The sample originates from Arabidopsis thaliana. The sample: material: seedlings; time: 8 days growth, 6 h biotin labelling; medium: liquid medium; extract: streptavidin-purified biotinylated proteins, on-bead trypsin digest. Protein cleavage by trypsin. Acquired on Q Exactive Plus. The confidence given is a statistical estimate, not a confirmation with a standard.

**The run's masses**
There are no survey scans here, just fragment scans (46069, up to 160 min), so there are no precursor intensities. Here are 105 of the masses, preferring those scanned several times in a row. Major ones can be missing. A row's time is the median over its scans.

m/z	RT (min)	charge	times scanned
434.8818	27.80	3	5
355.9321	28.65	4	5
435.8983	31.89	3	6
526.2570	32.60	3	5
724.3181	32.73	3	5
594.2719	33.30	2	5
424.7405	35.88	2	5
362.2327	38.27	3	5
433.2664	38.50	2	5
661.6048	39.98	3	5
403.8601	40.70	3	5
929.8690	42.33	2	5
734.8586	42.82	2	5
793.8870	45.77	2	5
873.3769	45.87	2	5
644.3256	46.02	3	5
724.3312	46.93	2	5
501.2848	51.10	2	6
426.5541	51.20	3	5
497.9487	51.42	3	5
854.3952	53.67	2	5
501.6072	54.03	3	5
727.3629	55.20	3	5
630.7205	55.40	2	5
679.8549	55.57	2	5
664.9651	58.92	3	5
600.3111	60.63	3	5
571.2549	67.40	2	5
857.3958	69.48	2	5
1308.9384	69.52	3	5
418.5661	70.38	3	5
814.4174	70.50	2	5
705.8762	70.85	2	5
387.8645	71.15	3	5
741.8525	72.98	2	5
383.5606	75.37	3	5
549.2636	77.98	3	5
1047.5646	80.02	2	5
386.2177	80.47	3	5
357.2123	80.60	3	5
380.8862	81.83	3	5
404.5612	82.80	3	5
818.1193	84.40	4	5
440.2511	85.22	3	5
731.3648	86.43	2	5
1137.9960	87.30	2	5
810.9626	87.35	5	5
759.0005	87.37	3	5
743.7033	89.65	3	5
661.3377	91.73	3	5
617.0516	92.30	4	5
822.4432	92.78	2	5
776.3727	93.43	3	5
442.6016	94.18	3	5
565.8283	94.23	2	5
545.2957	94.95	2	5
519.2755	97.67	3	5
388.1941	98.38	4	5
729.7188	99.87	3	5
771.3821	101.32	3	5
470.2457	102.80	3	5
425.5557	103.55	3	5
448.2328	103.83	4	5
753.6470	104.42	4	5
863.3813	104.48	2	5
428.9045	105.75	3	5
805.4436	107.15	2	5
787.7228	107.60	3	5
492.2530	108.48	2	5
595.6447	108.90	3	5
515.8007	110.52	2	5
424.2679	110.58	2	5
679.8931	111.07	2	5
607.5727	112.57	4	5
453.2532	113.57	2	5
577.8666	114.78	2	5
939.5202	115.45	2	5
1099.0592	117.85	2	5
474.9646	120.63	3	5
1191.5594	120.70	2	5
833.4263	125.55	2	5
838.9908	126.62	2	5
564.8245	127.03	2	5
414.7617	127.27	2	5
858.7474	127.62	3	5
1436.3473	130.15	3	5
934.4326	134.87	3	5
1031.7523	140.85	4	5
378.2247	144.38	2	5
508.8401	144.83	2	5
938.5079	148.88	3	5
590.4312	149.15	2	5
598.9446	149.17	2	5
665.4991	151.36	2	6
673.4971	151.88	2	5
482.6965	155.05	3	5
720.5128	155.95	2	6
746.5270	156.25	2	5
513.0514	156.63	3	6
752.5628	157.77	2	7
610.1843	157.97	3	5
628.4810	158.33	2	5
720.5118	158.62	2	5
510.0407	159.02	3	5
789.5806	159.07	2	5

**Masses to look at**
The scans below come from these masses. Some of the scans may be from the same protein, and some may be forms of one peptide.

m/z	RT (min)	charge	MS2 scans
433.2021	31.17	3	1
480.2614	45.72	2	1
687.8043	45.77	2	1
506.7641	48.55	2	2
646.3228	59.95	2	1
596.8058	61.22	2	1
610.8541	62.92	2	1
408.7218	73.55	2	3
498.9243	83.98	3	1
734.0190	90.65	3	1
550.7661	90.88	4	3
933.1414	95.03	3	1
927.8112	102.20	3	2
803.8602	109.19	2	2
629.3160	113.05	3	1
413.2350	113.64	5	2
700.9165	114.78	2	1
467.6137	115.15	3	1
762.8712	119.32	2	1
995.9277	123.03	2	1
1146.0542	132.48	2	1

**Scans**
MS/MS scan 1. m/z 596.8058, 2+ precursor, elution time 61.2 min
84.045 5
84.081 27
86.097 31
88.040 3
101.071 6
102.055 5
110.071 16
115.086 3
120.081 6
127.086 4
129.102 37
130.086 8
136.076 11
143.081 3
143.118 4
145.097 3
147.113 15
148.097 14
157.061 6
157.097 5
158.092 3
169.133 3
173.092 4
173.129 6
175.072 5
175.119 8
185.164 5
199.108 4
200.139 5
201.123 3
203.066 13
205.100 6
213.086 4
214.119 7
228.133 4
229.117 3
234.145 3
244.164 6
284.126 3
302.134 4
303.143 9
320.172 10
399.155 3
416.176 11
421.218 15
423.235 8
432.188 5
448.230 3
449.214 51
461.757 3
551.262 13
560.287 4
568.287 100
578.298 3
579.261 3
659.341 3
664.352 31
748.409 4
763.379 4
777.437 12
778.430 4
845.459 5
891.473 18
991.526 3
Top candidate: SDVNIIETSSK
Confidence in the match: very strong
Protein: Uridine kinase (AT9943_LOCUS4020, A0A7G2DY67)
Fragment ions: 84.045 imm E-H2O, 84.081 imm K-NH3, 86.097 imm L/I, 88.040 imm D, 102.055 imm E, 129.102 y1-H2O, 130.086 y1-NH3, 147.113 y1, 175.072 a2, 203.066 b2, 234.145 y2, 284.126 b3-H2O, 302.134 b3, 399.155 b4-NH3, 416.176 b4, 551.262 y5, 664.352 y6, 777.437 y7, 891.473 y8

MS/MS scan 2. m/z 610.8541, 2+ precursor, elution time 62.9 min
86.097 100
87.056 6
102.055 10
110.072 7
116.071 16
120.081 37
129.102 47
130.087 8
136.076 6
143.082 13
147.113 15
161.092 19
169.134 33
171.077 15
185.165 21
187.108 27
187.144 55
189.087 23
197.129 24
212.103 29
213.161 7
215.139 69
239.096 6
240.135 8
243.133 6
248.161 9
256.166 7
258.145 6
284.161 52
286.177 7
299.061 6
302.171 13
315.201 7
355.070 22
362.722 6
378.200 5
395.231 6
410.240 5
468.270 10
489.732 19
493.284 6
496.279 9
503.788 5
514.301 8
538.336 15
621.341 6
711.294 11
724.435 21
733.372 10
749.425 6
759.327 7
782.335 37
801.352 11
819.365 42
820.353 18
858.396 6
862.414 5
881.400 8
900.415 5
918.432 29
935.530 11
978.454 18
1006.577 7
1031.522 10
Top candidate: TIAPNPIAQKPA
Confidence in the match: very strong
Protein: Eukaryotic translation initiation factor 2A (At1g73180, Q9CAT3)
Fragment ions: 86.097 imm L/I, 87.056 imm N, 187.108 y2, 187.144 a2, 197.129 b2-H2O, 215.139 b2, 286.177 b3, 315.201 y3, 362.722 y7^2, 410.240 internal PIAQ, 468.270 y9^2, 503.788 y10^2, 514.301 y5, 538.336 internal PIAQK, 724.435 y7, 935.530 y9, 1006.577 y10

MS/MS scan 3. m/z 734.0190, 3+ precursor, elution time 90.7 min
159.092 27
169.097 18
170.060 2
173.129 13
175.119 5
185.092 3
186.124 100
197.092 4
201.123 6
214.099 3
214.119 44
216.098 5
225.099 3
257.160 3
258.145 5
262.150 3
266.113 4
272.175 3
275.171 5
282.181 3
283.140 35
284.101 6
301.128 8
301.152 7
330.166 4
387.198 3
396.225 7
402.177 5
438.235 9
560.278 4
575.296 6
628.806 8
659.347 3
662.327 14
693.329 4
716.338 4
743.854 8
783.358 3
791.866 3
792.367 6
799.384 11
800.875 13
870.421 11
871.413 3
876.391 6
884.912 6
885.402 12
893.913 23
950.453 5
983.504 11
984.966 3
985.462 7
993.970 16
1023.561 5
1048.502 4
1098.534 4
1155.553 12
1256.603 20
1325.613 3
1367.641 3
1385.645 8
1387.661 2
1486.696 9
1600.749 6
Top candidate: NVSIWNTETGDLAHSHYQK
Confidence in the match: very strong
Protein: Eukaryotic translation initiation factor 2A (At1g73180, Q9CAT3)
Fragment ions: 159.092 imm W, 173.129 internal SI-CO, 186.124 a2, 197.092 b2-NH3, 201.123 internal SI, 214.119 b2, 216.098 internal NT, 225.099 internal HS, 257.160 y2-H2O, 258.145 y2-NH3, 275.171 y2, 283.140 b3-H2O, 301.128 internal WN, 301.152 b3, 396.225 b4-H2O, 402.177 internal WNT, 438.235 y3, 575.296 y4, 628.806 y11^2, 662.327 y5, 693.329 y12^2, 743.854 y13^2, 791.866 y14-H2O^2, 792.367 y14-H2O^2 13C, 799.384 y6, 800.875 y14^2, 870.421 y7, 884.912 y15-H2O^2, 885.402 y15-NH3^2, 893.913 y15^2, 950.453 y16^2, 983.504 y8, 984.966 y17-H2O^2, 985.462 y17-NH3^2, 993.970 y17^2, 1098.534 y9, 1155.553 y10, 1256.603 y11, 1367.641 y12-H2O, 1385.645 y12, 1486.696 y13, 1600.749 y14

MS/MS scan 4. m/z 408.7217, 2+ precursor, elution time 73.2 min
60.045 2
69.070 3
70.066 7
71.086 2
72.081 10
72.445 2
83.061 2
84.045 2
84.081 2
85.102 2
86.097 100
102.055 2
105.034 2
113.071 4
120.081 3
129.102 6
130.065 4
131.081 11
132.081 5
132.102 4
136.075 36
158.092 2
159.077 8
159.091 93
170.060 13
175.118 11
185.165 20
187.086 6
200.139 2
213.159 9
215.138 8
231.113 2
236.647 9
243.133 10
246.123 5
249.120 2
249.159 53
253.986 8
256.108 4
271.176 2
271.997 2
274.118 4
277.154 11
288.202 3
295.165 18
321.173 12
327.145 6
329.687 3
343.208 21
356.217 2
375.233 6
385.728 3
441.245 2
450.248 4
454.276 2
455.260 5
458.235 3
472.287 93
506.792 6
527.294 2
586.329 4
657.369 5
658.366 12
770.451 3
Top candidate: ASWPSIR
Confidence in the match: very strong
Protein: Eukaryotic translation initiation factor 2A (At1g73180, Q9CAT3)
Fragment ions: 60.045 imm S, 70.066 imm P, 86.097 imm L/I, 131.081 a2, 158.092 y1-NH3, 159.077 b2, 159.091 imm W, 175.118 y1, 236.647 y4^2, 246.123 internal SW-CO, 256.108 internal SW-H2O, 271.176 y2-NH3, 274.118 internal SW, 288.202 y2, 321.173 y5-NH3^2, 327.145 b3-H2O, 329.687 y5^2, 375.233 y3, 454.276 y4-H2O, 455.260 y4-NH3, 472.287 y4, 658.366 y5
Another precursor seems to contribute: IVLELAKDPAR [z=3] - 213.159 b2, 343.208 y3, 458.235 y4, 586.329 y5, 657.369 y6, 770.451 y7

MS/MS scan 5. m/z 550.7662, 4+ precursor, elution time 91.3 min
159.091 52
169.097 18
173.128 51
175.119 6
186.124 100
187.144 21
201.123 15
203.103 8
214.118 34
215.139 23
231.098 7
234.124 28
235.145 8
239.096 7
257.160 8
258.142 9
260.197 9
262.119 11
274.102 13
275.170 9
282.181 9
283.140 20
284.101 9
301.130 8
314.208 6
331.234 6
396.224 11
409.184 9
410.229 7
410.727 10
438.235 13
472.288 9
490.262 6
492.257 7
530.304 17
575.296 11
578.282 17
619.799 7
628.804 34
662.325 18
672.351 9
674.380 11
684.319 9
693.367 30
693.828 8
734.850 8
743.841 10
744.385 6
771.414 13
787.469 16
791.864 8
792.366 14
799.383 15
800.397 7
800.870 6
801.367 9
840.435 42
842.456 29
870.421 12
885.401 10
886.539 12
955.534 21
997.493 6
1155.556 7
Same neutral mass as scan 3, in a different charge state. Shared peaks include scan 3's y3, y4, y5, y6, y7, y10, y11^2 and y14^2.
Top candidate: NVSIWNTETGDLAHSHYQK
Confidence in the match: very strong
Protein: Eukaryotic translation initiation factor 2A (At1g73180, Q9CAT3)
Fragment ions: 159.091 imm W, 173.128 internal SI-CO, 186.124 a2, 201.123 internal SI, 203.103 internal TE-CO, 214.118 b2, 231.098 internal TE, 257.160 y2-H2O, 258.142 y2-NH3, 274.102 internal TGD, 275.170 y2, 283.140 b3-H2O, 301.130 internal WN, 396.224 b4-H2O, 438.235 y3, 492.257 y8^2, 575.296 y4, 578.282 y10^2, 619.799 y11-H2O^2, 628.804 y11^2, 662.325 y5, 684.319 y12-H2O^2, 734.850 y13-H2O^2, 791.864 y14-H2O^2, 792.366 y14-H2O^2 13C, 799.383 y6, 800.870 y14^2, 801.367 y14^2 13C, 870.421 y7, 885.401 y15-NH3^2, 1155.556 y10

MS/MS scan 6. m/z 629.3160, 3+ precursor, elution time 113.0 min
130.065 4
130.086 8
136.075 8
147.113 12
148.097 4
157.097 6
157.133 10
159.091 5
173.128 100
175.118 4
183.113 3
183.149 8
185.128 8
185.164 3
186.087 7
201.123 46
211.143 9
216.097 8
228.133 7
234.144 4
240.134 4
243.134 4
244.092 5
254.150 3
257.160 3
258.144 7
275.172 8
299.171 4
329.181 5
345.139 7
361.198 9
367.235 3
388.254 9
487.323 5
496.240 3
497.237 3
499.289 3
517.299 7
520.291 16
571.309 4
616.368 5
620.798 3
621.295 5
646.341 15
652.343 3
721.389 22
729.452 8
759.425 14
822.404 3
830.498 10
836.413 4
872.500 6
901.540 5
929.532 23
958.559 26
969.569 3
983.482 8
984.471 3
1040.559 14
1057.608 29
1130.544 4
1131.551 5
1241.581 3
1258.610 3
Top candidate: LATNEVQFFDPKDFSK
Confidence in the match: very strong
Protein: Eukaryotic translation initiation factor 2A (At1g73180, Q9CAT3)
Fragment ions: 130.086 y1-NH3, 147.113 y1, 157.133 a2, 185.128 b2, 234.144 y2, 361.198 y6^2, 496.240 y4, 620.798 y10-H2O^2, 621.295 y10-NH3^2, 721.389 y6, 836.413 y7, 983.482 y8, 1130.544 y9, 1131.551 y9 13C, 1241.581 y10-NH3, 1258.610 y10
Another precursor seems to contribute: TVQGLIEELQK [z=2] - 201.123 b2, 275.172 y2, 329.181 b3, 388.254 y3, 499.289 b5, 517.299 y4, 646.341 y5, 759.425 y6, 929.532 y8

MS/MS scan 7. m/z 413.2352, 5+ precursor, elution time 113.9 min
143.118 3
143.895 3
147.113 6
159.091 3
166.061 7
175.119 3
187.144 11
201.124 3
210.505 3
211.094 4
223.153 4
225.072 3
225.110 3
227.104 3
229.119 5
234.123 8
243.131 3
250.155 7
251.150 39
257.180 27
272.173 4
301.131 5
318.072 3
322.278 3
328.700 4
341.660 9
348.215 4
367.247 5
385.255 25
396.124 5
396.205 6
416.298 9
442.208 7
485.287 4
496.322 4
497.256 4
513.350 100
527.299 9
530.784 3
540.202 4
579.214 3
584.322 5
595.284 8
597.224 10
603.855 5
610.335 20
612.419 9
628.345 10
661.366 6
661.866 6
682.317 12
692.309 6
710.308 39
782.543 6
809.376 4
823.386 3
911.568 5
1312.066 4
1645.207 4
Top candidate: LHYLTIDGTHEGLVPLRK
Confidence in the match: very strong
Protein: Eukaryotic translation initiation factor 2A (At1g73180, Q9CAT3)
Fragment ions: 147.113 y1, 201.124 internal ID-CO, 223.153 a2, 229.119 internal ID, 251.150 b2, 257.180 y4^2, 301.131 internal HY, 367.247 internal PLR, 396.205 b3-H2O, 416.298 y3, 496.322 y4-NH3, 513.350 y4, 527.299 b4, 603.855 y11^2, 610.335 b5-H2O, 612.419 y5, 628.345 b5, 661.366 y12^2, 661.866 y12^2 13C, 911.568 y8

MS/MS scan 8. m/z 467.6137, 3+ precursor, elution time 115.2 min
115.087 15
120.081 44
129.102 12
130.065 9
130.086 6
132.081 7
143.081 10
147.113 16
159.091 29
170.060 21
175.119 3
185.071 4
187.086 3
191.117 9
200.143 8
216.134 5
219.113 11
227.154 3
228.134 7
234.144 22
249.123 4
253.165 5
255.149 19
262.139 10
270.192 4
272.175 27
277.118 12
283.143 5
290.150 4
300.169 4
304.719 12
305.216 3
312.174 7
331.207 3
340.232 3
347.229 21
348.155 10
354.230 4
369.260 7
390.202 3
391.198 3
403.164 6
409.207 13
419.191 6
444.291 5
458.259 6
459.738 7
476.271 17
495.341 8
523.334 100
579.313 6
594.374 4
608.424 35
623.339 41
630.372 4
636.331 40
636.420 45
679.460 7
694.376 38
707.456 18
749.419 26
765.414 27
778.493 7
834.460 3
Top candidate: IRVPGIAAFELSK
Confidence in the match: very strong
Protein: Eukaryotic translation initiation factor 2A (At1g73180, Q9CAT3)
Fragment ions: 115.087 internal AA-CO, 120.081 imm F, 129.102 y1-H2O, 130.086 y1-NH3, 143.081 internal AA, 147.113 y1, 191.117 internal AF-CO, 216.134 y2-H2O, 219.113 internal AF, 234.144 y2, 249.123 internal FE-CO, 253.165 b2-NH3, 270.192 b2, 277.118 internal FE, 290.150 internal AAF, 312.174 y5^2, 347.229 y3, 348.155 internal AFE, 354.230 b7^2, 369.260 b3, 390.202 internal FEL, 419.191 internal AAFE, 458.259 y4-H2O, 476.271 y4, 495.341 a5, 523.334 b5, 608.424 a6, 623.339 y5, 636.420 b6, 679.460 a7, 694.376 y6, 707.456 b7, 765.414 y7, 778.493 b8
Another precursor seems to contribute: WLGGIFDK [z=2] - 262.139 y2, 300.169 b2, 409.207 y3, 579.313 y5, 636.331 y6, 749.419 y7

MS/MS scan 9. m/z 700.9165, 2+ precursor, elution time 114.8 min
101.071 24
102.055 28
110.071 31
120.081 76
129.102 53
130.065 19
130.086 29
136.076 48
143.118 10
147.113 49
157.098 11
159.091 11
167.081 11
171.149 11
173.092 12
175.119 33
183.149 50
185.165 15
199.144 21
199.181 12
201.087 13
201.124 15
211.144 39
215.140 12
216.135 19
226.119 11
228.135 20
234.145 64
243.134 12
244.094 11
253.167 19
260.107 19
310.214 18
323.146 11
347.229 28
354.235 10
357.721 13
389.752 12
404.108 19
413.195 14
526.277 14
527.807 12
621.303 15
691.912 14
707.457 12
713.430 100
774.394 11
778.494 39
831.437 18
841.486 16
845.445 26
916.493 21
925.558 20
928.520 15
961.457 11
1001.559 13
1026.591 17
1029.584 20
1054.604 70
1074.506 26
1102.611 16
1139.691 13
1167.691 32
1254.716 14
The same neutral mass as scan 8, at another charge and at about the same time. Shared peaks include that scan's b7, b7^2, b8, y1, y2 and y3.
Top candidate: IRVPGIAAFELSK
Confidence in the match: very strong
Protein: Eukaryotic translation initiation factor 2A (At1g73180, Q9CAT3)
Fragment ions: 102.055 imm E, 120.081 imm F, 129.102 y1-H2O, 130.086 y1-NH3, 147.113 y1, 216.135 y2-H2O, 234.145 y2, 253.167 b2-NH3, 347.229 y3, 354.235 b7^2, 389.752 b8^2, 527.807 b10^2, 691.912 precursor-H2O^2, 707.457 b7, 778.494 b8, 925.558 b9, 1054.604 b10, 1139.691 a11, 1167.691 b11, 1254.716 b12

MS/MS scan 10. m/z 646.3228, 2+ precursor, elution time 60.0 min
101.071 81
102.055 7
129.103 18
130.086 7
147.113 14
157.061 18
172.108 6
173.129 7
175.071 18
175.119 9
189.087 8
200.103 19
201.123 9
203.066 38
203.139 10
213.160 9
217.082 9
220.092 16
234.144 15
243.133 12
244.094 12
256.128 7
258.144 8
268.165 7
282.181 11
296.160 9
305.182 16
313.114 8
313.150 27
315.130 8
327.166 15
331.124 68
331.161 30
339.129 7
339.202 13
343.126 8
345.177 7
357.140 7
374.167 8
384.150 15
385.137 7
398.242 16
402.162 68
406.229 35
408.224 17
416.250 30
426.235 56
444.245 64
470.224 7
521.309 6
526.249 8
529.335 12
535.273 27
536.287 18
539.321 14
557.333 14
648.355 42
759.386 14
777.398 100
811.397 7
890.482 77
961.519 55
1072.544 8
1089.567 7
Top candidate: SDQAIEIETASK
Confidence in the match: very strong
Protein: Uridine kinase (AT9943_LOCUS4020, A0A7G2DY67)
Fragment ions: 101.071 imm Q, 102.055 imm E, 129.103 y1-H2O, 130.086 y1-NH3, 147.113 y1, 172.108 internal QA-CO, 175.071 a2, 200.103 internal QA, 203.066 b2, 234.144 y2, 243.133 internal IE, 244.094 internal DQ, 305.182 y3, 313.114 b3-H2O, 315.130 internal DQA, 331.124 b3, 374.167 a4, 384.150 b4-H2O, 385.137 b4-NH3, 402.162 b4, 406.229 y4, 535.273 y5, 536.287 y10-H2O^2, 648.355 y6, 759.386 y7-H2O, 777.398 y7, 890.482 y8, 961.519 y9, 1072.544 y10-NH3

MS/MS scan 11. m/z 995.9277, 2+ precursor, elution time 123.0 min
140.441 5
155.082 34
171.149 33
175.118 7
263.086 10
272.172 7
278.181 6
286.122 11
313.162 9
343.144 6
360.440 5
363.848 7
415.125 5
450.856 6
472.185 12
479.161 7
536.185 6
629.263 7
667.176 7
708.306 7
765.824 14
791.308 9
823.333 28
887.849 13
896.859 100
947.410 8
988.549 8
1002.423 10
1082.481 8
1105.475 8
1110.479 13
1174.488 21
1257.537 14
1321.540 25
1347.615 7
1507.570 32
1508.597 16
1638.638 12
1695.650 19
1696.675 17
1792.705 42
Top candidate: VVPGMGEFGDRYFGTDDE
Confidence in the match: very strong
Protein: Uridine kinase (AT9943_LOCUS4020, A0A7G2DY67)
Fragment ions: 155.082 internal PG, 171.149 a2, 263.086 y2, 286.122 internal PGM, 343.144 internal PGMG, 472.185 internal PGMGE, 479.161 y4, 536.185 y5, 887.849 y16-H2O^2, 896.859 y16^2, 1002.423 y8, 1174.488 y10, 1321.540 y11, 1507.570 y13, 1638.638 y14, 1695.650 y15, 1792.705 y16

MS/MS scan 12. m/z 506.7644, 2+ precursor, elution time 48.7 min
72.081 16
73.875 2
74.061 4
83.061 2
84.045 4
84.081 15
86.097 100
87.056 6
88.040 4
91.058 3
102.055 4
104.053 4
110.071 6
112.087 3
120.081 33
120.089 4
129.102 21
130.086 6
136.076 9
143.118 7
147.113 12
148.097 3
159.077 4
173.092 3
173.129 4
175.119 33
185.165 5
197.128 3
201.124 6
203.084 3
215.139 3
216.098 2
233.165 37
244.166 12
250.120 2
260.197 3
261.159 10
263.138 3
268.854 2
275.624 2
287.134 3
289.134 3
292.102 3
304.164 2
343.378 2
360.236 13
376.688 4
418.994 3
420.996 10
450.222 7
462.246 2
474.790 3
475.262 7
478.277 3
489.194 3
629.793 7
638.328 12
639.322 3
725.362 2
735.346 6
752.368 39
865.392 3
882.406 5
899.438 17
Top candidate: IFNYDGKR
Confidence in the match: very strong
Protein: Eukaryotic translation initiation factor 2A (At1g73180, Q9CAT3)
Fragment ions: 84.081 imm K-NH3, 86.097 imm L/I, 87.056 imm N, 88.040 imm D, 112.087 imm R-NH3, 120.081 imm F, 136.076 imm Y, 175.119 y1, 233.165 a2, 261.159 b2, 360.236 y3, 376.688 y6^2, 450.222 y7^2, 475.262 y4, 638.328 y5, 735.346 y6-NH3, 752.368 y6, 882.406 y7-NH3, 899.438 y7

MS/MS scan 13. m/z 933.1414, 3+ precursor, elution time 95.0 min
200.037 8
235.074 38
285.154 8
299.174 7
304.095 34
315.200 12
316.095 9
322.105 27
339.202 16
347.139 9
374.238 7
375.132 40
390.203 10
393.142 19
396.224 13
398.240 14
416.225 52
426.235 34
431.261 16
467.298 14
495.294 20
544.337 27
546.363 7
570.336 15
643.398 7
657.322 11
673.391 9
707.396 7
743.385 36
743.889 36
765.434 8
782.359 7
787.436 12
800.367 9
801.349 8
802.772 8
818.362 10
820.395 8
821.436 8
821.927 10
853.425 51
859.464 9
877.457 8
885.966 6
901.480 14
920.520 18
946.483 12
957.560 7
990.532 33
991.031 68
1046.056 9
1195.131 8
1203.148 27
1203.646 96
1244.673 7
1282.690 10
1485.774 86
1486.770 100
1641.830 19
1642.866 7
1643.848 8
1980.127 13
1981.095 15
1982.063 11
Top candidate: SM[+15.9949]SAPSLQPLQGVPSGGLQSSEVKPSGR
Confidence in the match: strong
Protein: NIG (AXX17_At4g15140, A0A178V2M7)
Fragment ions: 235.074 b2, 285.154 internal QGV, 304.095 b3-H2O, 322.105 b3, 339.202 internal LQP, 375.132 b4-H2O, 393.142 b4, 396.224 internal PLQG, 398.240 internal LQGV, 416.225 y4, 426.235 internal PSLQ, 495.294 internal PLQGV, 643.398 y6, 743.385 y15^2, 743.889 y15^2 13C, 800.367 b8-H2O, 801.349 b8-NH3, 818.362 b8, 821.436 y17^2, 859.464 y8, 946.483 y9, 990.532 y20^2, 991.031 y20^2 13C, 1046.056 y21-NH3^2, 1203.148 y24^2, 1244.673 y12, 1485.774 y15, 1486.770 y15 13C, 1641.830 y17

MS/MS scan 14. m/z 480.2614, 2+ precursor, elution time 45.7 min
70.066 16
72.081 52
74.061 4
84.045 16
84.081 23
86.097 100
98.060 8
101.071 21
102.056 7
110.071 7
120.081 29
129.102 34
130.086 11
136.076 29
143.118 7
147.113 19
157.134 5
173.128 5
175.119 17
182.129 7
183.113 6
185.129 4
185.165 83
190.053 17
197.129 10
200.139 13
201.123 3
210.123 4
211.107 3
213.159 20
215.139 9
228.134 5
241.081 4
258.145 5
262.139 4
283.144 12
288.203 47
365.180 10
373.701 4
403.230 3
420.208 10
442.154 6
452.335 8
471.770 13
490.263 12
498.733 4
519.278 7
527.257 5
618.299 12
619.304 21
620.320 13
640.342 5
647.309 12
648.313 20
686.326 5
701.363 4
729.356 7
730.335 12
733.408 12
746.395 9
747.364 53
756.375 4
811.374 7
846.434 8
Top candidate: LVQESDIR
Confidence in the match: very strong
Protein: Hexahomomethionine N-hydroxylase (CYP79F2, Q9FUY7)
Fragment ions: 72.081 imm V, 84.045 imm E-H2O, 86.097 imm L/I, 101.071 imm Q, 102.056 imm E, 175.119 y1, 185.165 a2, 200.139 internal VQ-CO, 213.159 b2, 228.134 internal VQ, 288.203 y2, 365.180 y6-H2O^2, 403.230 y3, 490.263 y4, 619.304 y5, 729.356 y6-H2O, 730.335 y6-NH3, 747.364 y6, 846.434 y7

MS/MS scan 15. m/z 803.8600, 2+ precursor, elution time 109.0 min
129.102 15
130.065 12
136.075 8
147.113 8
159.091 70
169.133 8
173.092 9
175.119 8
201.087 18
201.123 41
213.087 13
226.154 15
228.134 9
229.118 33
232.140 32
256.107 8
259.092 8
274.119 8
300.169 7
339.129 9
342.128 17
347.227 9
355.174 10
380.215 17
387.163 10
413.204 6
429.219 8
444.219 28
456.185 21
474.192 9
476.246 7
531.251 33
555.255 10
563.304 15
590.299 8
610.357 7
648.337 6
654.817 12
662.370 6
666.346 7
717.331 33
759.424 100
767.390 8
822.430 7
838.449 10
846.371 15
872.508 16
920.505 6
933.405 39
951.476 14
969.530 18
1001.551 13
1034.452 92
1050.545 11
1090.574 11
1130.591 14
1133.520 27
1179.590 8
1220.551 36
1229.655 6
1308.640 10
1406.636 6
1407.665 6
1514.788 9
Top candidate: AEWSVTSEWSPDGR
Confidence in the match: very strong
Protein: Eukaryotic translation initiation factor 2A (At1g73180, Q9CAT3)
Fragment ions: 159.091 imm W, 173.092 a2, 175.119 y1, 201.087 b2, 201.123 internal VT, 213.087 internal PD, 232.140 y2, 256.107 internal WS-H2O, 274.119 internal WS, 387.163 b3, 444.219 y4, 456.185 b4-H2O, 474.192 b4, 531.251 y5, 555.255 b5-H2O, 717.331 y6, 846.371 y7, 933.405 y8, 1034.452 y9, 1133.520 y10, 1220.551 y11, 1406.636 y12
Another precursor seems to contribute: VEPDEPKVGVEVEELPVSESLK [z=3] - 147.113 y1, 229.118 b2, 347.227 y3, 563.304 y5, 662.370 y6, 759.424 y7, 872.508 y8, 951.476 b9, 1001.551 y9, 1050.545 b10, 1130.591 y10, 1179.590 b11, 1229.655 y11, 1514.788 y14

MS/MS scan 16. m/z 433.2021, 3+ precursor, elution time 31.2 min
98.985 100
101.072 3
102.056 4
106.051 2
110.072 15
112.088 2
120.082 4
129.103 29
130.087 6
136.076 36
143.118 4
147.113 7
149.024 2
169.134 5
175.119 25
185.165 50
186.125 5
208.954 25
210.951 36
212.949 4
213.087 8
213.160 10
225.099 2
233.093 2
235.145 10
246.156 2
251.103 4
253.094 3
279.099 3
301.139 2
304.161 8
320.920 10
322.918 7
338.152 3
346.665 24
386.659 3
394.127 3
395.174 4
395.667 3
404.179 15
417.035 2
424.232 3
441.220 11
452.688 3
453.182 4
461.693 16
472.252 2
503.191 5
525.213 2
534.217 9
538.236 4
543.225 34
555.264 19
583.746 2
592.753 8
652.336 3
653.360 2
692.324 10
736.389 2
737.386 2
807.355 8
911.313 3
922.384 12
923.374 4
Top candidate: IVYDDHNHER
Confidence in the match: very strong
Protein: Cytochrome b-c1 complex subunit Rieske-1, mitochondrial (UCR1-1, Q94JS0) (or a close relative)
Fragment ions: 102.056 imm E, 110.072 imm H, 112.088 imm R-NH3, 136.076 imm Y, 175.119 y1, 185.165 a2, 213.160 b2, 225.099 internal DH-CO, 251.103 internal YD-CO, 253.094 internal DH, 279.099 internal YD, 304.161 y2, 338.152 y5-NH3^2, 346.665 y5^2, 394.127 internal YDD, 395.174 y6-H2O^2, 395.667 y6-NH3^2, 404.179 y6^2, 441.220 y3, 452.688 y7-H2O^2, 453.182 y7-NH3^2, 461.693 y7^2, 534.217 y8-H2O^2, 538.236 y4-NH3, 543.225 y8^2, 555.264 y4, 583.746 y9-H2O^2, 592.753 y9^2, 692.324 y5, 807.355 y6, 922.384 y7

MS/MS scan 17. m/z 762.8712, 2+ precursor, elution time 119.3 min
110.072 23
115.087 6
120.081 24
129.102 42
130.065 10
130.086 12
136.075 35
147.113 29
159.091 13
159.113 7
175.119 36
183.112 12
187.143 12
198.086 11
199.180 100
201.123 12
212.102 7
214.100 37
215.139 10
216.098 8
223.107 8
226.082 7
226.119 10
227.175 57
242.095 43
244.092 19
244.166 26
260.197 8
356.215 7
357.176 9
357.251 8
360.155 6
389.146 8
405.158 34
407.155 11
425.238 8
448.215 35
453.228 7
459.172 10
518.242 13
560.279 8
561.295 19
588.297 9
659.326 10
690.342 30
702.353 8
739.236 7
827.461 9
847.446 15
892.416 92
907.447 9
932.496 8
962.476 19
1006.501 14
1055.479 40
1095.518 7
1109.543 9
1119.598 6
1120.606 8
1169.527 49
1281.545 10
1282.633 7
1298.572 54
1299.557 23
Top candidate: LLENYMAEIASDR
Confidence in the match: very strong
Protein: BTB/POZ domain-containing protein SR1IP1 (SR1IP1, Q66GP0)
Fragment ions: 136.075 imm Y, 175.119 y1, 199.180 a2, 216.098 internal EN-CO, 226.082 internal EN-H2O, 227.175 b2, 244.092 internal EN, 356.215 b3, 357.176 internal LEN, 360.155 y3-NH3, 389.146 internal ENY-H2O, 407.155 internal ENY, 448.215 y4, 453.228 b4-NH3, 561.295 y5, 690.342 y6, 892.416 y8, 1055.479 y9, 1169.527 y10, 1281.545 y11-NH3, 1298.572 y11

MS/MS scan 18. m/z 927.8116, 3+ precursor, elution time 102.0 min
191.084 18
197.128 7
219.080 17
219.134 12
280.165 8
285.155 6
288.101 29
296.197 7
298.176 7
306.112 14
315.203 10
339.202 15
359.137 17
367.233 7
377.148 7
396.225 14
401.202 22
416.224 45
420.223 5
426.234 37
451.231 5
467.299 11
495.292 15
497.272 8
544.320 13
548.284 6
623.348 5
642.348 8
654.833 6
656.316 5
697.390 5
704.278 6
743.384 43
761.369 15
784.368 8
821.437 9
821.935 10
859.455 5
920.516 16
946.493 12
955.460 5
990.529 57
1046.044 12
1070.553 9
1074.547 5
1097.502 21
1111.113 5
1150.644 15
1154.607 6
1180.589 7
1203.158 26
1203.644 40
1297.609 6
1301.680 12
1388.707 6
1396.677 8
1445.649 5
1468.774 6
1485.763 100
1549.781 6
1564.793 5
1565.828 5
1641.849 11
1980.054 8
Relative to scan 13, this peptide measures about 15.99 Da lighter. Recurring here: scan 13's y4, y8, y9, y15, y15^2, y17, y17^2 and y20^2. Shifted by that mass: scan 13's b2 to 219.080, b3 to 306.112, b4 to 377.148.
Top candidate: SMSAPSLQPLQGVPSGGLQSSEVKPSGR
Confidence in the match: very strong
Protein: NIG (AXX17_At4g15140, A0A178V2M7)
Fragment ions: 191.084 a2, 197.128 internal VP, 219.080 b2, 280.165 internal PSL-H2O, 285.155 internal QGV, 288.101 b3-H2O, 298.176 internal PSL, 306.112 b3, 339.202 internal LQP, 359.137 b4-H2O, 377.148 b4, 396.225 internal PLQG, 416.224 y4, 426.234 internal PSLQ, 495.292 internal PLQGV, 544.320 y5, 743.384 y15^2, 784.368 b8-H2O, 821.437 y17^2, 821.935 y17^2 13C, 859.455 y8, 946.493 y9, 990.529 y20^2, 1046.044 y21-NH3^2, 1074.547 y10, 1111.113 y22^2, 1154.607 y23^2, 1301.680 y13, 1388.707 y14, 1485.763 y15, 1641.849 y17, 1980.054 y20

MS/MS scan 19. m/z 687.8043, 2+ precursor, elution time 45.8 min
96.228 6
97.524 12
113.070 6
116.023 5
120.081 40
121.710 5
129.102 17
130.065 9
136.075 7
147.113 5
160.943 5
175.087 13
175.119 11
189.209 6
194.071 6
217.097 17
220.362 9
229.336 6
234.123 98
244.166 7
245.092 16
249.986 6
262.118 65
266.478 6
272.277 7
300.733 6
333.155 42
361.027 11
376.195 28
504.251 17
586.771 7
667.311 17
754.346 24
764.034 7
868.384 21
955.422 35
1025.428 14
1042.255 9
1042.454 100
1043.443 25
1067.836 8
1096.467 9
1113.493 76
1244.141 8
Top candidate: NFASSNSYQGSGR
Confidence in the match: very strong
Protein: Uridine kinase (AT9943_LOCUS4020, A0A7G2DY67)
Fragment ions: 120.081 imm F, 136.075 imm Y, 175.119 y1, 234.123 a2, 245.092 b2-NH3, 262.118 b2, 333.155 b3, 376.195 y4, 504.251 y5, 667.311 y6, 754.346 y7, 868.384 y8, 955.422 y9, 1025.428 y10-NH3, 1042.454 y10, 1096.467 y11-NH3, 1113.493 y11

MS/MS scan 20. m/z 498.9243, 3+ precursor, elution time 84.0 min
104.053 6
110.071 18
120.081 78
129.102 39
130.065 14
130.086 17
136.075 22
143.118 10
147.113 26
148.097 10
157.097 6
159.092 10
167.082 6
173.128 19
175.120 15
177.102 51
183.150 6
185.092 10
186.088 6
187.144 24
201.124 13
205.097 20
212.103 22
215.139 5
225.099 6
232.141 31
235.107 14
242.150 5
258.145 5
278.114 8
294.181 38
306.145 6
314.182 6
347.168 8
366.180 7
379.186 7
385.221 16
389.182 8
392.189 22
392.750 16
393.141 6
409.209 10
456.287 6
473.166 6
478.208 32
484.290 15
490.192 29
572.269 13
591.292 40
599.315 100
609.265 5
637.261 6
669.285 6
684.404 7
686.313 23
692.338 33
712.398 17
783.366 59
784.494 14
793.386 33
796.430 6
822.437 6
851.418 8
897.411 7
Top candidate: KGQAVDIPNYDFK
Confidence in the match: very strong
Protein: Uridine kinase (AT9943_LOCUS4020, A0A7G2DY67)
Fragment ions: 120.081 imm F, 129.102 y1-H2O, 130.086 y1-NH3, 136.075 imm Y, 147.113 y1, 186.088 internal GQ, 212.103 internal PN, 278.114 internal NY, 294.181 y2, 314.182 b3, 385.221 b4, 392.189 y6^2, 393.141 internal NYD, 409.209 y3, 484.290 b5, 490.192 internal PNYD, 572.269 y4, 591.292 y10^2, 599.315 b6, 637.261 internal PNYDF, 669.285 y5-NH3, 684.404 a7, 686.313 y5, 712.398 b7, 783.366 y6

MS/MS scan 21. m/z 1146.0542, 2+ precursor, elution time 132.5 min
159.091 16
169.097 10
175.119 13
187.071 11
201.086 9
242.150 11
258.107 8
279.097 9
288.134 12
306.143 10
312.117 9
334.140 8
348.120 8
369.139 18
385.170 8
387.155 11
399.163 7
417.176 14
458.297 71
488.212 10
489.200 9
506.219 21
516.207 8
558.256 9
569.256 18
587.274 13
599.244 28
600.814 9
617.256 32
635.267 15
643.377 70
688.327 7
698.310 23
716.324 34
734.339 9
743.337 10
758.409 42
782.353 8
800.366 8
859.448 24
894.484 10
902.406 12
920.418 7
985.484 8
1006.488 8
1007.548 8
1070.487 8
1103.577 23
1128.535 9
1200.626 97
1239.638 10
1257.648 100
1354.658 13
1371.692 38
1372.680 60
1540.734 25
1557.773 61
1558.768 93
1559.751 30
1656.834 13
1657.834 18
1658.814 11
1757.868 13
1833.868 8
Top candidate: EAEGFTVWNGPPFTN[+0.9840]GQPTLK
Confidence in the match: very strong
Protein: Eukaryotic translation initiation factor 2A (At1g73180, Q9CAT3)
Fragment ions: 159.091 imm W, 187.071 internal EG, 201.086 b2, 258.107 internal AEG, 288.134 internal GFT-H2O, 306.143 internal GFT, 312.117 b3-H2O, 334.140 internal EGF, 369.139 b4-H2O, 387.155 b4, 458.297 y4, 516.207 b5-H2O, 558.256 internal PPFTN[+0.9840], 600.814 y11^2, 617.256 b6-H2O, 635.267 b6, 643.377 y6, 716.324 b7-H2O, 734.339 b7, 758.409 y7, 859.448 y8, 902.406 b8-H2O, 920.418 b8, 1103.577 y10, 1200.626 y11, 1239.638 y12-H2O, 1257.648 y12, 1354.658 y13-NH3, 1371.692 y13, 1540.734 y14-NH3, 1557.773 y14, 1558.768 y14 13C, 1656.834 y15, 1657.834 y15 13C, 1757.868 y16

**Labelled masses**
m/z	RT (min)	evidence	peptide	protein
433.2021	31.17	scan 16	IVYDDHNHER	UCR1-1 (or a close relative)
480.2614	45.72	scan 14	LVQESDIR	CYP79F2
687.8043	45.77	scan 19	NFASSNSYQGSGR	Uridine kinase (A0A7G2DY67)
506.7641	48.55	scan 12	IFNYDGKR	Eukaryotic translation initiation factor 2A (Q9CAT3)
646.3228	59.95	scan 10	SDQAIEIETASK	Uridine kinase (A0A7G2DY67)
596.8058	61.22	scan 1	SDVNIIETSSK	Uridine kinase (A0A7G2DY67)
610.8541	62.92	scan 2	TIAPNPIAQKPA	Eukaryotic translation initiation factor 2A (Q9CAT3)
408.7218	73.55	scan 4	ASWPSIR	Eukaryotic translation initiation factor 2A (Q9CAT3)
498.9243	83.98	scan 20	KGQAVDIPNYDFK	Uridine kinase (A0A7G2DY67)
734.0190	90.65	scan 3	NVSIWNTETGDLAHSHYQK	Eukaryotic translation initiation factor 2A (Q9CAT3)
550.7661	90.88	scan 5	NVSIWNTETGDLAHSHYQK	Eukaryotic translation initiation factor 2A (Q9CAT3)
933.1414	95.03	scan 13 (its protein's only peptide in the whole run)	SM[+15.9949]SAPSLQPLQGVPSGGLQSSEVKPSGR	NIG (A0A178V2M7) (rests on one peptide)
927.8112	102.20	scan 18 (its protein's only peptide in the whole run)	SMSAPSLQPLQGVPSGGLQSSEVKPSGR	NIG (A0A178V2M7) (rests on one peptide)
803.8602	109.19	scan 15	AEWSVTSEWSPDGR	Eukaryotic translation initiation factor 2A (Q9CAT3)
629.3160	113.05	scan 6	LATNEVQFFDPKDFSK	Eukaryotic translation initiation factor 2A (Q9CAT3)
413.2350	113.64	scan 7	LHYLTIDGTHEGLVPLRK	Eukaryotic translation initiation factor 2A (Q9CAT3)
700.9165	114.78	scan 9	IRVPGIAAFELSK	Eukaryotic translation initiation factor 2A (Q9CAT3)
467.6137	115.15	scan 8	IRVPGIAAFELSK	Eukaryotic translation initiation factor 2A (Q9CAT3)
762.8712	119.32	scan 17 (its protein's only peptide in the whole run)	LLENYMAEIASDR	SR1IP1 (rests on one peptide)
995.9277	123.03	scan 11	VVPGMGEFGDRYFGTDDE	Uridine kinase (A0A7G2DY67)
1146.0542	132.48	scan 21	EAEGFTVWNGPPFTN[+0.9840]GQPTLK	Eukaryotic translation initiation factor 2A (Q9CAT3)

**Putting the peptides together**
- Scans 1, 10, 11, 19 and 20: 5 peptides of Uridine kinase (AT9943_LOCUS4020, A0A7G2DY67). These scans cover residues 5-15, 118-130, 449-466, 556-568 and 637-648 of its 1042 residues.
- Scans 2, 3, 4, 5, 6, 7, 8, 9, 12, 15 and 21: 9 peptides of Eukaryotic translation initiation factor 2A (At1g73180, Q9CAT3). These scans cover residues 13-33, 104-122, 127-133, 144-159, 165-177, 254-271, 356-369, 388-395 and 447-458 of its 513 residues.